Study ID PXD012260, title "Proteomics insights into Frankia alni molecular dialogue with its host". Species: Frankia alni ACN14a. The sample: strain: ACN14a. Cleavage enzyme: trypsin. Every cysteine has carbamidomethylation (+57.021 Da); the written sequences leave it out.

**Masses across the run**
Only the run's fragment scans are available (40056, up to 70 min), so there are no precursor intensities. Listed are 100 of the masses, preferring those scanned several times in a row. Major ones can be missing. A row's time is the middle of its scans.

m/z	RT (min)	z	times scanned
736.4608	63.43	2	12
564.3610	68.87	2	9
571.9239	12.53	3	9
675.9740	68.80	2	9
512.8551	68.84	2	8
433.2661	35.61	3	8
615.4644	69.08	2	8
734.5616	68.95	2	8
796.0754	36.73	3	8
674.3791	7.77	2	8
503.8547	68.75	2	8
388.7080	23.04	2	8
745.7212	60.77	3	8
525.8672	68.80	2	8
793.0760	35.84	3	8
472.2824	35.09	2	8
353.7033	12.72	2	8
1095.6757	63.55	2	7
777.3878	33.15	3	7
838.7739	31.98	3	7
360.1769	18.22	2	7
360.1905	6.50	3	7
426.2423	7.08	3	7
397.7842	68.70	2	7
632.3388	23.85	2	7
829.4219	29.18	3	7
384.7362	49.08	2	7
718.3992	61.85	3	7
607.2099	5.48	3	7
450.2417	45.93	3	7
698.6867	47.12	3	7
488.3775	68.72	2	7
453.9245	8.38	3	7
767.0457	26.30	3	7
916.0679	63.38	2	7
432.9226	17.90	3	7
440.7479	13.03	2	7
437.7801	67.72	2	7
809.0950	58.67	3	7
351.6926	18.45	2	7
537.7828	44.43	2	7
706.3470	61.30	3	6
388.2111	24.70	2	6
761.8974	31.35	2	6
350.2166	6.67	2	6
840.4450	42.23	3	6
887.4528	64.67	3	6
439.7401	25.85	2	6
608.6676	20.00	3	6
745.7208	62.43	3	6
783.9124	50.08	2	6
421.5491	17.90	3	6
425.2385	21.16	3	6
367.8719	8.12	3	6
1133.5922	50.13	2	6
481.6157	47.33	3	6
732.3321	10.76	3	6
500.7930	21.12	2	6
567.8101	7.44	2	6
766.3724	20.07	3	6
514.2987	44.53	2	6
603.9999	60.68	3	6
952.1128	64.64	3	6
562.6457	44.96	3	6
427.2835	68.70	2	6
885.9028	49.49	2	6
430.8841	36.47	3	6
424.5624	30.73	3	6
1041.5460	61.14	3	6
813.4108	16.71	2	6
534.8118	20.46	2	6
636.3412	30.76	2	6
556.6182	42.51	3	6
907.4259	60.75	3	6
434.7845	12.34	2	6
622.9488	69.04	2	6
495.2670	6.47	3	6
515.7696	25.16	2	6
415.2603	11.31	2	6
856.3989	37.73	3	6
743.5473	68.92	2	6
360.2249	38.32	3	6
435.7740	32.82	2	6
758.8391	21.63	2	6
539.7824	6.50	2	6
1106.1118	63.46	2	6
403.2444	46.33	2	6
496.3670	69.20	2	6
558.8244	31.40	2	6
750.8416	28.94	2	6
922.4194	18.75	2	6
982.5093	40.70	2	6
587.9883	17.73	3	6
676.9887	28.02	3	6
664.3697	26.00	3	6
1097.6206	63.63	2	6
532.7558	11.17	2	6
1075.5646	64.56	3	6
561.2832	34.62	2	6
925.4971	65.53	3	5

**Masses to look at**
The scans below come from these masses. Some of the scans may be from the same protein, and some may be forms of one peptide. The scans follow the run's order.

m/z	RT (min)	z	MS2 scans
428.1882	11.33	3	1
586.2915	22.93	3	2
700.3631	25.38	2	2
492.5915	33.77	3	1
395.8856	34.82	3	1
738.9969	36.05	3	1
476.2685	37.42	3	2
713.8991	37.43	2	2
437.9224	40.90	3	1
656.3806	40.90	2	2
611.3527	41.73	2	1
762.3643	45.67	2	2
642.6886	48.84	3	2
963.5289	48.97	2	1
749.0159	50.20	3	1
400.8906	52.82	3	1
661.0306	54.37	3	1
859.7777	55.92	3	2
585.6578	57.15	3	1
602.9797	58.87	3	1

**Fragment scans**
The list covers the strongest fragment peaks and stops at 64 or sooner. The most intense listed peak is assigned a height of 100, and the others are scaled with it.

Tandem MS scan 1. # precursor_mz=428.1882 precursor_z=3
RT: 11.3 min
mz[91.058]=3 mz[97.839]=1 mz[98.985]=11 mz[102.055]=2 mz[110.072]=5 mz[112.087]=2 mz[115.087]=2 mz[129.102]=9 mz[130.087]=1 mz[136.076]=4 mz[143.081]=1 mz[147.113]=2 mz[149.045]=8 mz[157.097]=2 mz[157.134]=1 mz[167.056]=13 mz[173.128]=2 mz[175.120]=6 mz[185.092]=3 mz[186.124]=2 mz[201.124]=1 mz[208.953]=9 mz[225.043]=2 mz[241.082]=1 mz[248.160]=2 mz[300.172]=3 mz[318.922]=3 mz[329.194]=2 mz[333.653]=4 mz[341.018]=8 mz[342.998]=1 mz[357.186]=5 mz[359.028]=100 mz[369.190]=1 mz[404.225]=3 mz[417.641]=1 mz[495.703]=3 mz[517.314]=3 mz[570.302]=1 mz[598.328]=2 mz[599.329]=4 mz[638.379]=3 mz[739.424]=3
Peptide call: none found

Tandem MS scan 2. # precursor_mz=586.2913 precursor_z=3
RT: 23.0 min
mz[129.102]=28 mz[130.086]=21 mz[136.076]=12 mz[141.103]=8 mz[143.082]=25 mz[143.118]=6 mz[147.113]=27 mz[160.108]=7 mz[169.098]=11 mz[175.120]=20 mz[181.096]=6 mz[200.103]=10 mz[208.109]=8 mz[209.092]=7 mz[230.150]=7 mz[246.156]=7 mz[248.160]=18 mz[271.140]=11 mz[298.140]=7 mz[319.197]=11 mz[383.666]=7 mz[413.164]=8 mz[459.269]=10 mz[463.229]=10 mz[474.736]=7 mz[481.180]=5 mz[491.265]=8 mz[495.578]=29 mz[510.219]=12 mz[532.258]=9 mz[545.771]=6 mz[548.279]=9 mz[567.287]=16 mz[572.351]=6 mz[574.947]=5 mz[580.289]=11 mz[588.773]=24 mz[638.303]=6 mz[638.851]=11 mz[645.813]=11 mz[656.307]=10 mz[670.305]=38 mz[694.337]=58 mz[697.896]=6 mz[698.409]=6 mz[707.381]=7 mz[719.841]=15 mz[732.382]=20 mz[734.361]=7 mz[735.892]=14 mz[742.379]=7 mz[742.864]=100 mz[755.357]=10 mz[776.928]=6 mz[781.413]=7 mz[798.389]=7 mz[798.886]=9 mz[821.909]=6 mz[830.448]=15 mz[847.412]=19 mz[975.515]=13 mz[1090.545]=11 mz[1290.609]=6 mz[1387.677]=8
Peptide call: GGGDGHERPIAEYVATK [high, 99%]
Labelled peaks: 129.102 is y1-H2O, 130.086 is y1-NH3, 136.076 is imm Y, 147.113 is y1, 230.150 is y2-H2O, 248.160 is y2, 319.197 is y3, 383.666 is b8++, 481.180 is b6, 548.279 is y15+++, 567.287 is y16+++, 580.289 is precursor-H2O+++, 588.773 is b12++, 638.851 is y11++, 670.305 is b13++, 707.381 is y12++, 719.841 is b14++, 735.892 is y13++, 755.357 is b15++, 781.413 is y7, 821.909 is y15++

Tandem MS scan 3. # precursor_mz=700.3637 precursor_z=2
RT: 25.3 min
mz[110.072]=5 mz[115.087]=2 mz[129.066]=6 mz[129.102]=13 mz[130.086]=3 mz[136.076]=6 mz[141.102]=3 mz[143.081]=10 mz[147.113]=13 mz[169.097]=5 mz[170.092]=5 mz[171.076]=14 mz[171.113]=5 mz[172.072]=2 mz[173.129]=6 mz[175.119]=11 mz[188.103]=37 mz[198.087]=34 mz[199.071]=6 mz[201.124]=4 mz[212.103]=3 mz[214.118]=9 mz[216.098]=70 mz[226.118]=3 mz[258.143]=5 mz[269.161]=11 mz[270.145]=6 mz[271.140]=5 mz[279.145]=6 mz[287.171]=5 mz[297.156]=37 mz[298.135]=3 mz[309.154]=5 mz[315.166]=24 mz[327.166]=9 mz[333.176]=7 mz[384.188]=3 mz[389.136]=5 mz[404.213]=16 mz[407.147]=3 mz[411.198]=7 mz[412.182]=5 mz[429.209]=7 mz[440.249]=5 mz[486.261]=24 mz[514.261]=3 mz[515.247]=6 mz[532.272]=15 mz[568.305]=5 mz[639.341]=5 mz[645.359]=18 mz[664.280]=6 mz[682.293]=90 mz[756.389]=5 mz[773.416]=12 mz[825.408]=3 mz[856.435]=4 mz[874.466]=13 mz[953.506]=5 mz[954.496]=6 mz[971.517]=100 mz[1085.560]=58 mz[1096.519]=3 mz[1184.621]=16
Peptide call: NTVNPTQLQAGEK [high, 99%]
Labelled peaks: 129.066 is int(AG), 129.102 is y1-H2O, 130.086 is y1-NH3, 147.113 is y1, 173.129 is int(TV-CO), 188.103 is a2, 198.087 is b2-H2O, 199.071 is b2-NH3, 201.124 is int(TV), 212.103 is int(NP), 214.118 is int(VN), 216.098 is b2, 258.143 is y2-H2O, 287.171 is a3, 297.156 is b3-H2O, 309.154 is int(PTQ-H2O), 315.166 is b3, 327.166 is int(PTQ), 333.176 is y3, 404.213 is y4, 411.198 is b4-H2O, 412.182 is b4-NH3, 429.209 is b4, 440.249 is int(PTQL), 486.261 is y9++, 514.261 is y5-H2O, 515.247 is y5-NH3, 532.272 is y5, 568.305 is int(PTQLQ), 645.359 is y6, 756.389 is y7-NH3, 773.416 is y7, 874.466 is y8, 953.506 is y9-H2O, 954.496 is y9-NH3, 971.517 is y9, 1085.560 is y10, 1184.621 is y11

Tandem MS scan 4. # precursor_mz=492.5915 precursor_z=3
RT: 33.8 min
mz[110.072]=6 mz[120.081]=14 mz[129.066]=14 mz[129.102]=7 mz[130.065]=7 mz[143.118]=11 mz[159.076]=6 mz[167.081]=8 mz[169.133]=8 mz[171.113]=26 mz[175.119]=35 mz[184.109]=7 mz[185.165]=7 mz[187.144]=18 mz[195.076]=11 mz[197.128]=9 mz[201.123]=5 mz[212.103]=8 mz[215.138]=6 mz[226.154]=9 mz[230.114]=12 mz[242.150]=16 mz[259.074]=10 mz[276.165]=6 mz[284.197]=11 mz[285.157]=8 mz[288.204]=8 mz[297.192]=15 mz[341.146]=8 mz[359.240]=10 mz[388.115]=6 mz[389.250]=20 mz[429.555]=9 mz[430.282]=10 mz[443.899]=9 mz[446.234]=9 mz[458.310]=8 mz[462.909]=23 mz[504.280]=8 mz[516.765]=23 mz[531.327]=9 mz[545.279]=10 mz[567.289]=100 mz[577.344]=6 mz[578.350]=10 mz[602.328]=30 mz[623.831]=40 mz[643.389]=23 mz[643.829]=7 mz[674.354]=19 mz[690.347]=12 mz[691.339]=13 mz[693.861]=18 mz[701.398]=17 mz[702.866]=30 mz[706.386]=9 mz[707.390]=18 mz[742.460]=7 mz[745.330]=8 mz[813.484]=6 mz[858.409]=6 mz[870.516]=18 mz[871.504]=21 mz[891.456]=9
Peptide call: AGTLTWRGEDITR [high, 99%]
Labelled peaks: 129.066 is b2, 175.119 is y1, 212.103 is b3-H2O, 230.114 is b3, 276.165 is y2, 389.250 is y3, 504.280 is y4, 516.765 is y8++, 567.289 is y9++, 623.831 is y10++, 674.354 is y11++, 690.347 is y6, 693.861 is y12-H2O++, 702.866 is y12++
Probably mixed in: IGLVGVNGAGK, 2+, precursor 492.80. Ions: 171.113 is b2, 284.197 is b3, 446.234 is y5, 602.328 is y7, 701.398 is y8, 871.504 is y10

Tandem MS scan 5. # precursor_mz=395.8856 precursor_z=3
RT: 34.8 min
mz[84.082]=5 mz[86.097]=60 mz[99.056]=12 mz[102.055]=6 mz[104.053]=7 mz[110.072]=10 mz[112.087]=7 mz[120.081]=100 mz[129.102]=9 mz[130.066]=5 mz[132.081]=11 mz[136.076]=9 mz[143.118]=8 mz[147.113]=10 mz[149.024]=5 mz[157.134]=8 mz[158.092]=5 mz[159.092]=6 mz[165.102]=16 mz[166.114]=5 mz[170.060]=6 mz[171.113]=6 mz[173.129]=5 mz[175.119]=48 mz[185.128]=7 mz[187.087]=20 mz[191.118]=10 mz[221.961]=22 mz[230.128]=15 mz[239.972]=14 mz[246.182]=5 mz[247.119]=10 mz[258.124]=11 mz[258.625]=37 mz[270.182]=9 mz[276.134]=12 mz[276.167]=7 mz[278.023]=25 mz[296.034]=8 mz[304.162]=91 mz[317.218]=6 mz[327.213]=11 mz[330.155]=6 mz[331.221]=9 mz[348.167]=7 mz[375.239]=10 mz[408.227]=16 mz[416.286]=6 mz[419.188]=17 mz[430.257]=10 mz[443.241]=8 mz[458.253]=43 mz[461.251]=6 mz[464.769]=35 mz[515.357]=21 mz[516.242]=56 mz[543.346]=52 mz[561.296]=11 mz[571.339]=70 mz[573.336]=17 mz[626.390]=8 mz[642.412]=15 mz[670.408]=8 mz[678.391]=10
Peptide call: RGLMLVPDER [high, 99%]
Labelled peaks: 86.097 is imm L/I, 99.056 is b2-NH3++, 102.055 is imm E, 104.053 is imm M, 112.087 is imm R-NH3, 143.118 is int(GL-CO), 158.092 is y1-NH3, 171.113 is int(GL), 175.119 is y1, 258.625 is y4++, 304.162 is y2, 327.213 is b3, 419.188 is y3, 430.257 is a4, 458.253 is b4, 516.242 is y4, 543.346 is a5, 571.339 is b5, 642.412 is a6, 670.408 is b6

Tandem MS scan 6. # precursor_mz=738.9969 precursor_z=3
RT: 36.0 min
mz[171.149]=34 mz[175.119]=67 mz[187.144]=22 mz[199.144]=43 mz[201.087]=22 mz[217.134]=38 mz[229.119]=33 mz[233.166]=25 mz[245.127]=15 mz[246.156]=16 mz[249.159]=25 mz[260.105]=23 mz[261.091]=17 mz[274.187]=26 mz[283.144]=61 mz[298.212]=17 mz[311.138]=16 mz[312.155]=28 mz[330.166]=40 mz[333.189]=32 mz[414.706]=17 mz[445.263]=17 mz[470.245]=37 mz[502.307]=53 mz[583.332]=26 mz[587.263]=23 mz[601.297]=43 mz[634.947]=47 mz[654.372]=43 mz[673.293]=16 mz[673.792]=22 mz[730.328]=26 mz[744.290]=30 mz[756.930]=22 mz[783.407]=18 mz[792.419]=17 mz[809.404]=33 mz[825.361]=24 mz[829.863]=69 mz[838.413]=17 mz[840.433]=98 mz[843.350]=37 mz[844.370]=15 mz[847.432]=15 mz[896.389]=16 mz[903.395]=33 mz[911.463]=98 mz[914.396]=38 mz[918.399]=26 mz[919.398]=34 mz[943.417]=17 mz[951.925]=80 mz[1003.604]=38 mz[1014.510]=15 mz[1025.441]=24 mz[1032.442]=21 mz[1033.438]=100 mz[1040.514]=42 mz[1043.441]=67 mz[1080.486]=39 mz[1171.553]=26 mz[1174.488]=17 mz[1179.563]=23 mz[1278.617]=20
Peptide call: unidentified

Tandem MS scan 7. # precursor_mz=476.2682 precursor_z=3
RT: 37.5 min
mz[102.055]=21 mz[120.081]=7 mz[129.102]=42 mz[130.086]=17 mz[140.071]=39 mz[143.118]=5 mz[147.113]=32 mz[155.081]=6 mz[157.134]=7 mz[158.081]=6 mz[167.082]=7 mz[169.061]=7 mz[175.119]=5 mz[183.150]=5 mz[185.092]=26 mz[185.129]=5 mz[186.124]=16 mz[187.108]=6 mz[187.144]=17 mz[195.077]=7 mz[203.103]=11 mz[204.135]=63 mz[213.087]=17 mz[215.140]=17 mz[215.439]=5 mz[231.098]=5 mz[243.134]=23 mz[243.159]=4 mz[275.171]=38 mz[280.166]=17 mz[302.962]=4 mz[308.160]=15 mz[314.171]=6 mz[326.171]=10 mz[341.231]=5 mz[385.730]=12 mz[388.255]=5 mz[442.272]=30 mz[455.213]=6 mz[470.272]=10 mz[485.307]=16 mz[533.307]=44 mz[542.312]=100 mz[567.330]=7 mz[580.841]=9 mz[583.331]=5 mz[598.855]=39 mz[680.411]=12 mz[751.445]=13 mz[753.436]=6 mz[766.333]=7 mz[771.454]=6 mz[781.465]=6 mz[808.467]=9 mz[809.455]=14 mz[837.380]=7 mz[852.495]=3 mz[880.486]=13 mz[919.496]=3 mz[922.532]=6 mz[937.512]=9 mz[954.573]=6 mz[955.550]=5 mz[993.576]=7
Peptide call: ETLEALREPLAGK [high, 99%]
Labelled peaks: 102.055 is a1, 129.102 is y1-H2O, 130.086 is y1-NH3, 147.113 is y1, 157.134 is int(AL-CO), 185.129 is int(AL), 186.124 is y2-H2O, 187.108 is y2-NH3, 187.144 is int(TL-CO), 203.103 is a2, 204.135 is y2, 213.087 is b2-H2O, 215.140 is int(TL), 231.098 is b2, 243.134 is int(LE), 243.159 is y5++, 275.171 is y3, 314.171 is int(LEA), 326.171 is b3-H2O, 341.231 is int(ALR), 385.730 is y7++, 388.255 is y4, 442.272 is y8++, 455.213 is b4-H2O, 470.272 is int(EALR), 485.307 is y5, 533.307 is y10-H2O++, 542.312 is y10++, 598.855 is y11++, 954.573 is y9

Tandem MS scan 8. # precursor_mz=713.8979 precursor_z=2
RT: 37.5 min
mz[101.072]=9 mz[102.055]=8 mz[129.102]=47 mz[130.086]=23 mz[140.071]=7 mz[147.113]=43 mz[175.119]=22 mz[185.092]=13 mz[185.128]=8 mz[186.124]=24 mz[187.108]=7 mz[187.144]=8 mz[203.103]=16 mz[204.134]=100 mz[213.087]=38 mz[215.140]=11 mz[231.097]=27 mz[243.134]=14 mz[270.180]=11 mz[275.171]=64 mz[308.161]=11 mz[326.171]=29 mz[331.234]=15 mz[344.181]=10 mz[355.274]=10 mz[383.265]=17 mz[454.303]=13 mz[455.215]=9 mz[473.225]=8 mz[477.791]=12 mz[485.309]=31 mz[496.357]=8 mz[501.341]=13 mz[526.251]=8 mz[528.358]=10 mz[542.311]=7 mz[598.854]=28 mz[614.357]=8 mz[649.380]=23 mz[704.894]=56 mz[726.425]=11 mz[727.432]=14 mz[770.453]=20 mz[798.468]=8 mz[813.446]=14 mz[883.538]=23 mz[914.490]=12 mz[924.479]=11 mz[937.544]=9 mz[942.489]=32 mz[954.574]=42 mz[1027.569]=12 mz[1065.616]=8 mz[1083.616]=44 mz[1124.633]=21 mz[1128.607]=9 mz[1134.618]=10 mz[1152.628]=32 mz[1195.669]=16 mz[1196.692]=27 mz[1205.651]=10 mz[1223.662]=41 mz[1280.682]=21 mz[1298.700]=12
The same neutral mass as scan 7, at another charge and at about the same time. Shared peaks include that scan's b2, y1, y2, y3, y5, y9, y10++ and y11++.
Peptide call: ETLEALREPLAGK [high, 99%]
Labelled peaks: 102.055 is a1, 129.102 is y1-H2O, 130.086 is y1-NH3, 147.113 is y1, 185.128 is int(AL), 186.124 is y2-H2O, 187.108 is y2-NH3, 187.144 is int(TL-CO), 203.103 is a2, 204.134 is y2, 213.087 is b2-H2O, 215.140 is int(TL), 231.097 is b2, 243.134 is int(LE), 275.171 is y3, 326.171 is b3-H2O, 344.181 is b3, 455.215 is b4-H2O, 473.225 is b4, 477.791 is y9++, 485.309 is y5, 526.251 is b5-H2O, 542.311 is y10++, 598.854 is y11++, 614.357 is y6, 649.380 is y12++, 704.894 is precursor-H2O++, 770.453 is y7, 813.446 is b7, 883.538 is y8, 914.490 is a8, 924.479 is b8-H2O, 937.544 is y9-NH3, 942.489 is b8, 954.574 is y9, 1083.616 is y10, 1124.633 is a10, 1134.618 is b10-H2O, 1152.628 is b10, 1195.669 is a11, 1196.692 is y11, 1205.651 is b11-H2O, 1223.662 is b11, 1280.682 is b12

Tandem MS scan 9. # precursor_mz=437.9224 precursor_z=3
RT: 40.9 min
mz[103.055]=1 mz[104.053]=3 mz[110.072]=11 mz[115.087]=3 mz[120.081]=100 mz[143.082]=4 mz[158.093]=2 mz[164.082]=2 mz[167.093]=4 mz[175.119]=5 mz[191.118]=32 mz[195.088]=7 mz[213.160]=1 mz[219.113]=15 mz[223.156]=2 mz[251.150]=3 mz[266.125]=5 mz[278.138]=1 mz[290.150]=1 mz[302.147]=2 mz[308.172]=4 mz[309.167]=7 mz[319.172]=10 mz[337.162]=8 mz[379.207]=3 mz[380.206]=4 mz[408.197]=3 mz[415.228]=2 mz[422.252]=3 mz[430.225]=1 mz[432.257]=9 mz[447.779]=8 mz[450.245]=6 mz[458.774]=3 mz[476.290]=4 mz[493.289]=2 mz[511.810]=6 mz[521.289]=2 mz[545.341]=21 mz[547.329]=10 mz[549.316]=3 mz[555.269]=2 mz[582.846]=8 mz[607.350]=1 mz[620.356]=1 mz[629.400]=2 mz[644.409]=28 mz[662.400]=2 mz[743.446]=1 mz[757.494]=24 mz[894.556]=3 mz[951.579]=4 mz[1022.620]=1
Peptide call: FAAAGHLVLIGSR [high, 99%]
Labelled peaks: 110.072 is imm H, 115.087 is int(AA-CO), 120.081 is imm F, 143.082 is int(AA), 158.093 is y1-NH3, 167.093 is int(GH-CO), 175.119 is y1, 191.118 is a2, 195.088 is int(GH), 213.160 is int(LV), 219.113 is b2, 223.156 is int(HL-CO), 251.150 is int(HL), 266.125 is int(AGH), 278.138 is b6++, 290.150 is b3, 302.147 is y3-NH3, 308.172 is int(GHL), 319.172 is y3, 337.162 is int(AAGH), 379.207 is int(AGHL), 415.228 is y4-NH3, 432.257 is y4, 447.779 is y8++, 476.290 is y9++, 511.810 is y10++, 545.341 is y5, 547.329 is y11++, 555.269 is b6, 582.846 is y12++, 644.409 is y6, 757.494 is y7, 894.556 is y8, 951.579 is y9, 1022.620 is y10

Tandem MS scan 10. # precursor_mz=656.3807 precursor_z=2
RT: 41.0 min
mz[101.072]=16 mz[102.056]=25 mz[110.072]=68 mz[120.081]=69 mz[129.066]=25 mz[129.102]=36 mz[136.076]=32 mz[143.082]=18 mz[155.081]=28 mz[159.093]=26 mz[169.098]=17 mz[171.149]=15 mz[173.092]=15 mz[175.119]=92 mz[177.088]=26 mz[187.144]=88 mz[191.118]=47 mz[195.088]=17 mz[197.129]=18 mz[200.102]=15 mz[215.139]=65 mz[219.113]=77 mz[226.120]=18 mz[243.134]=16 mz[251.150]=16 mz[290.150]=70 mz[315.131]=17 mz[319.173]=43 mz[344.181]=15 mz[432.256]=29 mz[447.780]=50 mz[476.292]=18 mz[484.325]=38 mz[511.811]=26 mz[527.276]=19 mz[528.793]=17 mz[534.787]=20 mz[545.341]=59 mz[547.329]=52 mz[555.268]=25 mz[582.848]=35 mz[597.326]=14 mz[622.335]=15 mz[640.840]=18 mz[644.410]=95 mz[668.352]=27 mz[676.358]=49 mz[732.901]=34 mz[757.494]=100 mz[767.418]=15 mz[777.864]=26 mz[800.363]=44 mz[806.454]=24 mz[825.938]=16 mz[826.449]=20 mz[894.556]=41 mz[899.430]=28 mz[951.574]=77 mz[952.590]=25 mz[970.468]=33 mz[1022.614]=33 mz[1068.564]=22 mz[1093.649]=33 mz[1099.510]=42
The same neutral mass as scan 9, at another charge and at about the same time. Shared peaks include scan 9's y8, y8++, y9, y9++, y10, y10++, y11++ and y12++.
Peptide call: FAAAGHLVLIGSR [high, 99%]
Labelled peaks: 101.072 is int(AG-CO), 110.072 is imm H, 120.081 is imm F, 129.066 is int(AG), 143.082 is int(AA), 175.119 is y1, 191.118 is a2, 195.088 is int(GH), 200.102 is int(AAG), 219.113 is b2, 251.150 is int(HL), 290.150 is b3, 319.173 is y3, 432.256 is y4, 447.780 is y8++, 476.292 is y9++, 511.811 is y10++, 527.276 is a6, 545.341 is y5, 547.329 is y11++, 555.268 is b6, 582.848 is y12++, 644.410 is y6, 668.352 is b7, 757.494 is y7, 767.418 is b8, 894.556 is y8, 951.574 is y9, 1022.614 is y10, 1093.649 is y11

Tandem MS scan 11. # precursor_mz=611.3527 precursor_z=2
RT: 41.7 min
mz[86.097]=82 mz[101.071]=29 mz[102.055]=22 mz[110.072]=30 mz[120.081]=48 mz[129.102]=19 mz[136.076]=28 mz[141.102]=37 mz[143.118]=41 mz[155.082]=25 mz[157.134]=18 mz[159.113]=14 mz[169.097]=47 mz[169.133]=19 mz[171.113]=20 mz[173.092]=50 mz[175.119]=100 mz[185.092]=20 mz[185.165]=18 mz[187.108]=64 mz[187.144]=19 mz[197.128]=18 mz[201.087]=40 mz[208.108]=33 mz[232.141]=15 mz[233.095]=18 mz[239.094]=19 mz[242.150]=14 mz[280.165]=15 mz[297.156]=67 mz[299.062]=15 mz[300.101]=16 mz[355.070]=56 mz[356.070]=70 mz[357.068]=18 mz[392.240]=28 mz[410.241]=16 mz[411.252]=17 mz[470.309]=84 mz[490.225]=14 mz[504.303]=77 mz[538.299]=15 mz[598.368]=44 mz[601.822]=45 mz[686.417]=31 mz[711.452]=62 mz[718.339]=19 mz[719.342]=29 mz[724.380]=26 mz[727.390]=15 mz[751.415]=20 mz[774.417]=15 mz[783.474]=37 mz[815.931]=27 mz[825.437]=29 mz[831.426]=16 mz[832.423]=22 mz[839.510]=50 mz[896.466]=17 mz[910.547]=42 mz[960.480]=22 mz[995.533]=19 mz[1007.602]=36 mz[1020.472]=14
Peptide call: DVPAQLQPVVR [high, 99%]
Labelled peaks: 86.097 is imm L/I, 101.071 is imm Q, 175.119 is y1, 187.108 is a2, 297.156 is int(PAQ), 410.241 is int(PAQL), 470.309 is y4, 504.303 is y9++, 538.299 is int(PAQLQ), 598.368 is y5, 711.452 is y6, 832.423 is b8-NH3, 839.510 is y7, 910.547 is y8, 1007.602 is y9

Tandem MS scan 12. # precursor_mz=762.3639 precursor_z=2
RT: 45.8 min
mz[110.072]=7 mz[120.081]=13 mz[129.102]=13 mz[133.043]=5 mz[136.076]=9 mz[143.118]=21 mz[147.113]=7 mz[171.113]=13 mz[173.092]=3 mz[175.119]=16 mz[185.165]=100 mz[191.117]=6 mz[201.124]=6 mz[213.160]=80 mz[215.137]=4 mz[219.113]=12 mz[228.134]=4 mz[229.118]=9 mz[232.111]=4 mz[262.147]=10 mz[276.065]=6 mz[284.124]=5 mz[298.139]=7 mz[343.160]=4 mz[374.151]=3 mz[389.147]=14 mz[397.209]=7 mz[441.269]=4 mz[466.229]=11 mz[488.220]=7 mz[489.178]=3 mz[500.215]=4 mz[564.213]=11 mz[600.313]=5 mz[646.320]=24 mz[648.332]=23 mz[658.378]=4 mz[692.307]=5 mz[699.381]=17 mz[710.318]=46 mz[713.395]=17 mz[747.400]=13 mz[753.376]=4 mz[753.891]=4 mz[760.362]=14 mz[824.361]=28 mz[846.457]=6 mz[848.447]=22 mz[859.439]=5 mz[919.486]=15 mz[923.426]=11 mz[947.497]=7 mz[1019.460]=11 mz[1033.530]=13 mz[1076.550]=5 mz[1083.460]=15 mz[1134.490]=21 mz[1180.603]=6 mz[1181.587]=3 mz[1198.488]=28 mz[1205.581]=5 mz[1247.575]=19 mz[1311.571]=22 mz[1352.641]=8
Peptide call: IVIDCVNPM(ox)GFDK [high, 99%]
Labelled peaks: 120.081 is imm F, 129.102 is y1-H2O, 133.043 is imm C(cam), 147.113 is y1, 185.165 is a2, 201.124 is int(ID-CO), 213.160 is b2, 229.118 is int(ID), 276.065 is int(DC), 374.151 is int(CVN), 389.147 is int(IDC), 441.269 is b4, 466.229 is y4, 488.220 is int(VIDC), 489.178 is int(DCVN), 564.213 is int(PM(ox)GFD), 646.320 is y6-CH4SO, 692.307 is y6-H2O, 710.318 is y6, 760.362 is y7-CH4SO, 824.361 is y7, 923.426 is y8, 1019.460 is y9-CH4SO, 1083.460 is y9, 1134.490 is y10-CH4SO, 1198.488 is y10, 1247.575 is y11-CH4SO, 1311.571 is y11

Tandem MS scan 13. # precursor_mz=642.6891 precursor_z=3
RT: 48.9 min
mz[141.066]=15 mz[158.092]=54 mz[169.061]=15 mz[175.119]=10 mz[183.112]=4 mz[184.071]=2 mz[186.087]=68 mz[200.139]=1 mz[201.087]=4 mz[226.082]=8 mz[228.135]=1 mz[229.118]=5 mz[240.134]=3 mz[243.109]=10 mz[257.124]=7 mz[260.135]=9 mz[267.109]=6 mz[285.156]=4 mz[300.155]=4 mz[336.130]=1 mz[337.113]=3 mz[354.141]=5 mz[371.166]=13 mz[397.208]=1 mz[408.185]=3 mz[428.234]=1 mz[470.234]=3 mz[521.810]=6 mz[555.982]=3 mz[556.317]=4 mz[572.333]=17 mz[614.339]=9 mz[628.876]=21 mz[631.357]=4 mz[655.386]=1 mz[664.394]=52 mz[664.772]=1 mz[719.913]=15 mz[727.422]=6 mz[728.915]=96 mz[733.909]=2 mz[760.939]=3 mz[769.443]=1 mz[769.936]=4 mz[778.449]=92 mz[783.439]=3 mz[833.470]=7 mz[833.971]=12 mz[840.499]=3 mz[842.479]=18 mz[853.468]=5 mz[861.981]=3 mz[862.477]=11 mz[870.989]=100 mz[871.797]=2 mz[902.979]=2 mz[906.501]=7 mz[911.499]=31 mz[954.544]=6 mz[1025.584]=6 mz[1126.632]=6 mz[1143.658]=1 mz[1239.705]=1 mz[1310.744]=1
Peptide call: NAGQVEALTANLISVNRR [high, 99%]
Labelled peaks: 158.092 is a2, 169.061 is b2-NH3, 175.119 is y1, 186.087 is b2, 200.139 is int(QV-CO), 201.087 is int(EA), 226.082 is b3-NH3, 228.135 is int(QV), 229.118 is int(VE), 243.109 is b3, 257.124 is int(AGQ), 285.156 is int(GQV), 300.155 is int(VEA), 354.141 is b4-NH3, 371.166 is b4, 428.234 is y3-NH3, 470.234 is b5, 521.810 is y9++, 572.333 is y10++, 614.339 is y5-NH3, 628.876 is y11++, 655.386 is y12-H2O++, 664.394 is y12++, 719.913 is y13-H2O++, 727.422 is y6-NH3, 728.915 is y13++, 769.443 is y14-H2O++, 769.936 is y14-NH3++, 778.449 is y14++, 833.470 is y15-H2O++, 833.971 is y15-NH3++, 840.499 is y7-NH3, 842.479 is y15++, 861.981 is y16-H2O++, 862.477 is y16-NH3++, 870.989 is y16++, 906.501 is y17++, 954.544 is y8-NH3, 1025.584 is y9-NH3, 1126.632 is y10-NH3, 1143.658 is y10, 1310.744 is y12-NH3

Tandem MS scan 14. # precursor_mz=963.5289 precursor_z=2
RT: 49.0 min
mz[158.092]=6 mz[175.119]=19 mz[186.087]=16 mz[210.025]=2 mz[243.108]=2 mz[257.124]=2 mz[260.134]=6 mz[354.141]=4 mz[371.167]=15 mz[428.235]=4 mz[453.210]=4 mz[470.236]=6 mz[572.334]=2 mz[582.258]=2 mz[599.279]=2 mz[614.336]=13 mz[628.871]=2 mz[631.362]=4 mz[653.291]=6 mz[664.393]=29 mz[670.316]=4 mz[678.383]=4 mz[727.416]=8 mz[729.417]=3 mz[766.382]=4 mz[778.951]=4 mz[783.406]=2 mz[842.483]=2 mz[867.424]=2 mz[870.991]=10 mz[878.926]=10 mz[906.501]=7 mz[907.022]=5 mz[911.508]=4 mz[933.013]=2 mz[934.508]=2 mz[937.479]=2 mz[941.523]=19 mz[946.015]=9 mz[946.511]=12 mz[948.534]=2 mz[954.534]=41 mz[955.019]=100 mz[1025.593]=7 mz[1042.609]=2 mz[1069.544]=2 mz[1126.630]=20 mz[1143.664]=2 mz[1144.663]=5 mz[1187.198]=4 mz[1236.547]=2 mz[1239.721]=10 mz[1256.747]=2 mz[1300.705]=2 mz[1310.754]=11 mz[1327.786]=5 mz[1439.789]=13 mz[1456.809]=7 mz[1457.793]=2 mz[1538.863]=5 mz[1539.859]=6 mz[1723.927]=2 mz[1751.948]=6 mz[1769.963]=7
The same neutral mass as scan 13, in a different charge state and at about the same time. The peaks in common include scan 13's y1, y10, y10++, y11++, y12++, y15++, y16++ and y17++.
Peptide call: NAGQVEALTANLISVNRR [high, 99%]
Labelled peaks: 158.092 is a2, 175.119 is y1, 186.087 is b2, 243.108 is b3, 257.124 is int(AGQ), 354.141 is b4-NH3, 371.167 is b4, 428.235 is y3-NH3, 453.210 is b5-NH3, 470.236 is b5, 572.334 is y10++, 582.258 is b6-NH3, 599.279 is b6, 614.336 is y5-NH3, 628.871 is y11++, 631.362 is y5, 653.291 is b7-NH3, 664.393 is y12++, 670.316 is b7, 727.416 is y6-NH3, 766.382 is b8-NH3, 783.406 is b8, 842.483 is y15++, 867.424 is b9-NH3, 870.991 is y16++, 906.501 is y17++, 937.479 is b10-H2O, 954.534 is precursor-H2O++, 955.019 is precursor-NH3++, 1025.593 is y9-NH3, 1042.609 is y9, 1069.544 is b11, 1126.630 is y10-NH3, 1143.664 is y10, 1239.721 is y11-NH3, 1256.747 is y11, 1310.754 is y12-NH3, 1327.786 is y12, 1439.789 is y13-NH3, 1456.809 is y13, 1538.863 is y14-NH3, 1539.859 is y14-NH3 iso1, 1723.927 is y16-NH3, 1751.948 is b17

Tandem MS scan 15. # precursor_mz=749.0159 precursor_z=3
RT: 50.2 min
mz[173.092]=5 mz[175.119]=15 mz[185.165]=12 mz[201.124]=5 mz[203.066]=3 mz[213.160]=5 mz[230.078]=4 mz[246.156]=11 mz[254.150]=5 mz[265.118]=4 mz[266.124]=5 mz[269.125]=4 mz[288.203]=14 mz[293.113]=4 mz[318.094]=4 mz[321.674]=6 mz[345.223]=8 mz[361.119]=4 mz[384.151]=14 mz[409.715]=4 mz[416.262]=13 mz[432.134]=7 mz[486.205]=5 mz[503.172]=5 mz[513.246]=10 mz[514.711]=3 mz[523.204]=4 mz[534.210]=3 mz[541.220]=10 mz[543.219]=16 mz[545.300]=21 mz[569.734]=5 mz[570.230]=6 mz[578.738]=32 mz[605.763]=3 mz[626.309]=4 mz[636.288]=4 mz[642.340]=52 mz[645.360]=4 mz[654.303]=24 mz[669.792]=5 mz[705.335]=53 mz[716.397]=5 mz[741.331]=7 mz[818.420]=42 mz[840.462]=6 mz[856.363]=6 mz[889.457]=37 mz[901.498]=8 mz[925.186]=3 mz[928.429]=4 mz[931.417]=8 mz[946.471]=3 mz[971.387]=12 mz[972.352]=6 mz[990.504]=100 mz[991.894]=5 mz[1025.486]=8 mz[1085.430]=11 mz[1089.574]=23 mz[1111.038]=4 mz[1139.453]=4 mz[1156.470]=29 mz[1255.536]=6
Peptide call: AGHGSMISDDNAVTALCEAVAR [high, 99%]
Labelled peaks: 173.092 is int(TA), 175.119 is y1, 201.124 is int(IS), 203.066 is int(SD), 230.078 is int(DN), 246.156 is y2, 266.124 is b3, 318.094 is int(SDD), 345.223 is y3, 361.119 is int(CEA), 409.715 is y7++, 416.262 is y4, 432.134 is int(SDDN), 523.204 is b6-H2O, 534.210 is b11-H2O++, 541.220 is b6, 543.219 is b11++, 545.300 is y5, 569.734 is b12-H2O++, 570.230 is b12-NH3++, 578.738 is b12++, 626.309 is a7, 636.288 is b7-H2O, 654.303 is b7, 669.792 is b14-H2O++, 705.335 is y6, 741.331 is b8, 818.420 is y7, 856.363 is b9, 889.457 is y8, 971.387 is b10, 990.504 is y9, 1085.430 is b11, 1089.574 is y10, 1156.470 is b12, 1255.536 is b13

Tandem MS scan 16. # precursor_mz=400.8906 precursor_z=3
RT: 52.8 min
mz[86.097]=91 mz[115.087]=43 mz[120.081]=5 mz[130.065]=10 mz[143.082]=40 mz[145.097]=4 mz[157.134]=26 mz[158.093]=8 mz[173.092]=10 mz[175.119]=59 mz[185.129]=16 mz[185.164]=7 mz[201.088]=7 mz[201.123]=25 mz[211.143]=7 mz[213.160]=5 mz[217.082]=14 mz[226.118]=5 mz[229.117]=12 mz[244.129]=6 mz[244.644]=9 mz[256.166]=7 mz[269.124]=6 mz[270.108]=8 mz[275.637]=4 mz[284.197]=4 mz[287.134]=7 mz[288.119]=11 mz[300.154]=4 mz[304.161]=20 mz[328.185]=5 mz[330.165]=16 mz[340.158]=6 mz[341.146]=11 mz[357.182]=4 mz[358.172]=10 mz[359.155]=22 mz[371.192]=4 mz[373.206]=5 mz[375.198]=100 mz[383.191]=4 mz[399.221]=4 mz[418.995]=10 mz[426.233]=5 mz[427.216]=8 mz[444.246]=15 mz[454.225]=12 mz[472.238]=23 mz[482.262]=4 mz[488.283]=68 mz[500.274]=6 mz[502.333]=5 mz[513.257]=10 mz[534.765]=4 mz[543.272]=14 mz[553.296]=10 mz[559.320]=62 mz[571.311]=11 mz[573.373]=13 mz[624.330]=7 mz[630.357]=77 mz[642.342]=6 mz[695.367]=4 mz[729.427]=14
Peptide call: AATDLVAALAER [high, 99%]
Labelled peaks: 86.097 is imm L/I, 115.087 is a2, 143.082 is b2, 145.097 is int(AT-CO), 157.134 is int(AL-CO), 158.093 is y1-NH3, 173.092 is int(AT), 175.119 is y1, 185.129 is int(AL), 185.164 is int(LV-CO), 201.088 is int(AE), 201.123 is int(DL-CO), 213.160 is int(LV), 217.082 is int(TD), 226.118 is b3-H2O, 229.117 is int(DL), 244.129 is b3, 244.644 is y4++, 256.166 is int(AAL), 270.108 is int(ATD-H2O), 284.197 is int(LVA), 287.134 is y2-NH3, 288.119 is int(ATD), 304.161 is y2, 328.185 is int(DLV), 330.165 is int(TDL), 341.146 is b4-H2O, 358.172 is y3-NH3, 359.155 is b4, 375.198 is y3, 399.221 is int(DLVA), 444.246 is a5, 454.225 is b5-H2O, 472.238 is b5, 488.283 is y4, 553.296 is b6-H2O, 559.320 is y5, 571.311 is b6, 624.330 is b7-H2O, 630.357 is y6, 642.342 is b7, 695.367 is b8-H2O, 729.427 is y7

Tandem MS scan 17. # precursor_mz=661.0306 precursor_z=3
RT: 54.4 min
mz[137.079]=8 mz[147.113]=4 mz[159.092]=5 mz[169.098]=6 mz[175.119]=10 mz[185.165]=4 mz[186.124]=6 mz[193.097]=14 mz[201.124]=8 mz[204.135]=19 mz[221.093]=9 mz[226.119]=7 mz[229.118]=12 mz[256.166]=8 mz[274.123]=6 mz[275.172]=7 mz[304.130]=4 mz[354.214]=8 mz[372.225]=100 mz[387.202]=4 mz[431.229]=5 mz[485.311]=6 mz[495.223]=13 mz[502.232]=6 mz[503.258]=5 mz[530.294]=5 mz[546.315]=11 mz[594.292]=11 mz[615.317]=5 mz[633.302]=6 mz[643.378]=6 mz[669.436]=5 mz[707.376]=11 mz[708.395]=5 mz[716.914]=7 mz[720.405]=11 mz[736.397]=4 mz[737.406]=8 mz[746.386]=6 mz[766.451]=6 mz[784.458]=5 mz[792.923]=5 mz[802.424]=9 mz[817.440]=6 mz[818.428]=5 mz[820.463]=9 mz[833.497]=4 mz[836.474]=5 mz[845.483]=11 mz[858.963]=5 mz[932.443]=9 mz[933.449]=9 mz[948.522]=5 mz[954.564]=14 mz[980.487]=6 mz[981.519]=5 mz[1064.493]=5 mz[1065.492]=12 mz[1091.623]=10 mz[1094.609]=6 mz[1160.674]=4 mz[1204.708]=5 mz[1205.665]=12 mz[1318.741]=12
Peptide call: AGYGTVEVLHGLDLAIPAGK [high, 99%]
Labelled peaks: 147.113 is y1, 169.098 is int(PA), 186.124 is y2-H2O, 193.097 is int(GY-CO), 201.124 is int(TV), 204.135 is y2, 221.093 is int(GY), 226.119 is int(PAG), 229.118 is int(VE), 275.172 is y3, 354.214 is y4-H2O, 372.225 is y4, 485.311 is y5, 546.315 is y11++, 669.436 is y7, 708.395 is y14-NH3++, 716.914 is y14++, 766.451 is y15++, 784.458 is y8, 836.474 is y17-H2O++, 845.483 is y17++, 954.564 is y10, 1091.623 is y11, 1204.708 is y12

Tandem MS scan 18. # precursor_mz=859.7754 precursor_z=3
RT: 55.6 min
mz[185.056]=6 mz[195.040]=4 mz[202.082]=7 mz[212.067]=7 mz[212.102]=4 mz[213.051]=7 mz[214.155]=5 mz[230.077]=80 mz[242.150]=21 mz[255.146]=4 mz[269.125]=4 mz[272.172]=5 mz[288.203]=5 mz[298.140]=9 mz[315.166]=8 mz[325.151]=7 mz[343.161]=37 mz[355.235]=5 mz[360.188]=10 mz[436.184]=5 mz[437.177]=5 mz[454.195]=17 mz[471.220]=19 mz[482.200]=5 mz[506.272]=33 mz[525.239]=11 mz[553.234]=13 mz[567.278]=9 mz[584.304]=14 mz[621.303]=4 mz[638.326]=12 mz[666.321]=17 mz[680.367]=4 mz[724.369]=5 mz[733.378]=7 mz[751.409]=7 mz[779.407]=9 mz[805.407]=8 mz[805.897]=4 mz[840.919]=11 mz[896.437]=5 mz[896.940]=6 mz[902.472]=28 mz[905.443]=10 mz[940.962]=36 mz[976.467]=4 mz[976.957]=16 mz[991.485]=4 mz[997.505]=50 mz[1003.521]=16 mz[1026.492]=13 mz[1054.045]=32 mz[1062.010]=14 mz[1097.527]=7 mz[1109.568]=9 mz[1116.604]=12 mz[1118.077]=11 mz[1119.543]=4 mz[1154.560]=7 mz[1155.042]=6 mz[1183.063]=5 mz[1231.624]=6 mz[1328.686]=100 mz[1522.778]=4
Peptide call: DNLQIIAEASGHPDITPALDSFPR [fairly high, 90%]
Labelled peaks: 202.082 is a2, 212.067 is b2-H2O, 213.051 is b2-NH3, 214.155 is int(LQ-CO), 230.077 is b2, 242.150 is int(LQ), 255.146 is y2-NH3, 272.172 is y2, 315.166 is a3, 325.151 is b3-H2O, 343.161 is b3, 355.235 is int(LQI), 454.195 is b4-NH3, 471.220 is b4, 506.272 is y4, 567.278 is b5-NH3, 584.304 is b5, 621.303 is y5, 680.367 is b6-NH3, 724.369 is y13-H2O++, 733.378 is y13++, 840.919 is y16++, 896.437 is y17-H2O++, 896.940 is y17-H2O++ iso1, 902.472 is y8, 905.443 is y17++, 940.962 is y18++, 997.505 is y19++, 1003.521 is y9, 1054.045 is y20++, 1109.568 is y21-NH3++, 1116.604 is y10, 1118.077 is y21++, 1231.624 is y11, 1328.686 is y12, 1522.778 is y14

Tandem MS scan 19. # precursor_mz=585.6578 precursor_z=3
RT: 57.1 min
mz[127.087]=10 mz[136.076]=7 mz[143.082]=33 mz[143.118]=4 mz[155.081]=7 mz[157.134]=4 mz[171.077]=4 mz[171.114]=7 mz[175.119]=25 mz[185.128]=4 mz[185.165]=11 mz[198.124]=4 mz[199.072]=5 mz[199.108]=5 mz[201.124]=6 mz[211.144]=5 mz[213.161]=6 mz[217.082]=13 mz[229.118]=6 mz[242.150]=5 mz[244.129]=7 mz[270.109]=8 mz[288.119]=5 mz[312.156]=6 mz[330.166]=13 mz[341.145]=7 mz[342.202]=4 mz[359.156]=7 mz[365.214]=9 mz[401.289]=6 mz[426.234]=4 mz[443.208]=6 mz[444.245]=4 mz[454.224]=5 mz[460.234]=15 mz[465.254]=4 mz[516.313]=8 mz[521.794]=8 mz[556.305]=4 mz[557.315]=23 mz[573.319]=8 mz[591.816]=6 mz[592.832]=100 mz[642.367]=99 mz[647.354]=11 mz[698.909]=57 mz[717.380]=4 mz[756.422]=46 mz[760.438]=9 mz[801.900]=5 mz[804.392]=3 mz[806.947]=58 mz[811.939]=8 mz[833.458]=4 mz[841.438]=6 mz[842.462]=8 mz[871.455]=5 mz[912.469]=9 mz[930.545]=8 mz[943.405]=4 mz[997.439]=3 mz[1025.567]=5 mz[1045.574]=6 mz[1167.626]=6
Compared with scan 16, the neutral mass is about 554.30 Da heavier. The peaks in common include scan 16's b2, b3, b4 and y1. Shifted by that mass, divided by the ion's charge: that scan's y4++ to 521.794 (y9++ here).
Peptide call: AATDLVAALAERIPGMR [high, 99%]
Labelled peaks: 127.087 is int(PG-CO), 143.082 is b2, 143.118 is int(VA-CO), 155.081 is int(PG), 157.134 is int(AL-CO), 171.114 is int(VA), 175.119 is y1, 185.128 is int(AL), 185.165 is int(LV-CO), 199.072 is int(TD-H2O), 201.124 is int(DL-CO), 211.144 is int(IP), 213.161 is int(LV), 217.082 is int(TD), 229.118 is int(DL), 242.150 is int(VAA), 244.129 is b3, 270.109 is int(ATD-H2O), 288.119 is int(ATD), 312.156 is int(TDL-H2O), 330.166 is int(TDL), 341.145 is b4-H2O, 359.156 is b4, 365.214 is y6++, 443.208 is y4-NH3, 460.234 is y4, 465.254 is y8++, 521.794 is y9++, 557.315 is y10++, 573.319 is y5, 592.832 is y11++, 642.367 is y12++, 698.909 is y13++, 756.422 is y14++, 806.947 is y15++, 833.458 is y16-H2O++, 841.438 is y7-NH3, 842.462 is y16++, 912.469 is y8-NH3, 1167.626 is y11-NH3

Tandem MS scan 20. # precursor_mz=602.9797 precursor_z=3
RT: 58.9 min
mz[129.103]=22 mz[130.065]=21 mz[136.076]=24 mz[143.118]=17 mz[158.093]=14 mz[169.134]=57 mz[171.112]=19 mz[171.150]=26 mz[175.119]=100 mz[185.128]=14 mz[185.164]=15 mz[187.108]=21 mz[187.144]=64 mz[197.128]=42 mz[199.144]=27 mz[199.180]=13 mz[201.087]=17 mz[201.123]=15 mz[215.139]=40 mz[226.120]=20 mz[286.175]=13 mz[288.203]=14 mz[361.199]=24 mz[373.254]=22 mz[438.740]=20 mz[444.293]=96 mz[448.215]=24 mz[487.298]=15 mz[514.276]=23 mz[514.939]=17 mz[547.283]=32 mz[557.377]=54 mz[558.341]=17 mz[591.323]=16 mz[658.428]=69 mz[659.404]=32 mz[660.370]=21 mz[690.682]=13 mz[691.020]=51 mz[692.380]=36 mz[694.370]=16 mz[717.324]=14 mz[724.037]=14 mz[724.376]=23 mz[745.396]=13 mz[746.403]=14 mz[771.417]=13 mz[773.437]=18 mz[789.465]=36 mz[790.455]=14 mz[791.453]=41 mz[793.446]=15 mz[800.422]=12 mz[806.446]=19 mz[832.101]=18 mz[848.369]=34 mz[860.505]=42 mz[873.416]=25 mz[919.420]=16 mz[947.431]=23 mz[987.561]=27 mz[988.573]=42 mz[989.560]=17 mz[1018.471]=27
Peptide call: GAVDMKDMVAMTLAVVR [high, 99%]
Labelled peaks: 158.093 is y1-NH3, 175.119 is y1, 286.175 is int(TLA), 373.254 is y3, 444.293 is y4, 557.377 is y5, 658.428 is y6, 717.324 is b7, 724.376 is y13-NH3++, 789.465 is y7, 848.369 is b8, 860.505 is y8, 947.431 is b9, 1018.471 is b10

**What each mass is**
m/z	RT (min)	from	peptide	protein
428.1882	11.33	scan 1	unknown	-
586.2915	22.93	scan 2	GGGDGHERPIAEYVATK	Peptidase (Q0RLY4)
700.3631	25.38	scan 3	NTVNPTQLQAGEK	Peptidase (Q0RLY4)
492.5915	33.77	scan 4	AGTLTWRGEDITR	ABC transporter ATP-binding protein (Q0RQN4)
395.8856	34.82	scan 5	RGLMLVPDER	ABC transporter ATP-binding protein (Q0RQN4)
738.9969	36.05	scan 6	unknown	-
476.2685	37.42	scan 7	ETLEALREPLAGK	Oxidoreductase (Q0RFD3)
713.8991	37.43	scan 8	ETLEALREPLAGK	Oxidoreductase (Q0RFD3)
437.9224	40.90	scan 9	FAAAGHLVLIGSR	Oxidoreductase (Q0RFD3)
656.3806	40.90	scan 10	FAAAGHLVLIGSR	Oxidoreductase (Q0RFD3)
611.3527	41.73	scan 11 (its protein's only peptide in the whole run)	DVPAQLQPVVR	non-specific serine/threonine protein kinase (Q0RRX7) (rests on one peptide)
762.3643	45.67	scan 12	IVIDCVNPM(ox)GFDK	Oxidoreductase (Q0RFD3)
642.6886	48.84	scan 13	NAGQVEALTANLISVNRR	Oxidoreductase (Q0RFD3)
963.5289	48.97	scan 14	NAGQVEALTANLISVNRR	Oxidoreductase (Q0RFD3)
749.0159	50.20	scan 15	AGHGSMISDDNAVTALCEAVAR	Peptidase (Q0RLY4)
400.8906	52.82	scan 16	AATDLVAALAER	Oxidoreductase (Q0RFD3)
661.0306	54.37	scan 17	AGYGTVEVLHGLDLAIPAGK	ABC transporter ATP-binding protein (Q0RQN4)
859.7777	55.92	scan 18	DNLQIIAEASGHPDITPALDSFPR	ABC transporter ATP-binding protein (Q0RQN4)
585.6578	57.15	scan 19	AATDLVAALAERIPGMR	Oxidoreductase (Q0RFD3)
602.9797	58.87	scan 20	GAVDMKDMVAMTLAVVR	Peptidase (Q0RLY4)

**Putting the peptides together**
- Scans 2, 3, 15 and 20: 4 peptides of Peptidase (FRAAL2825, Q0RLY4). These scans cover residues 26-42, 110-126, 210-231 and 285-297 of its 434 residues.
- Scans 4, 5, 17 and 18: 4 peptides of ABC transporter ATP-binding protein (FRAAL1483, Q0RQN4). These scans cover residues 15-34, 61-73, 82-91 and 101-124 of its 232 residues.
- Scans 7, 8, 9, 10, 12, 13, 14, 16 and 19: 6 peptides of Oxidoreductase (FRAAL5173, Q0RFD3). These scans cover residues 33-45, 90-115, 173-189 and 198-215 of its 227 residues.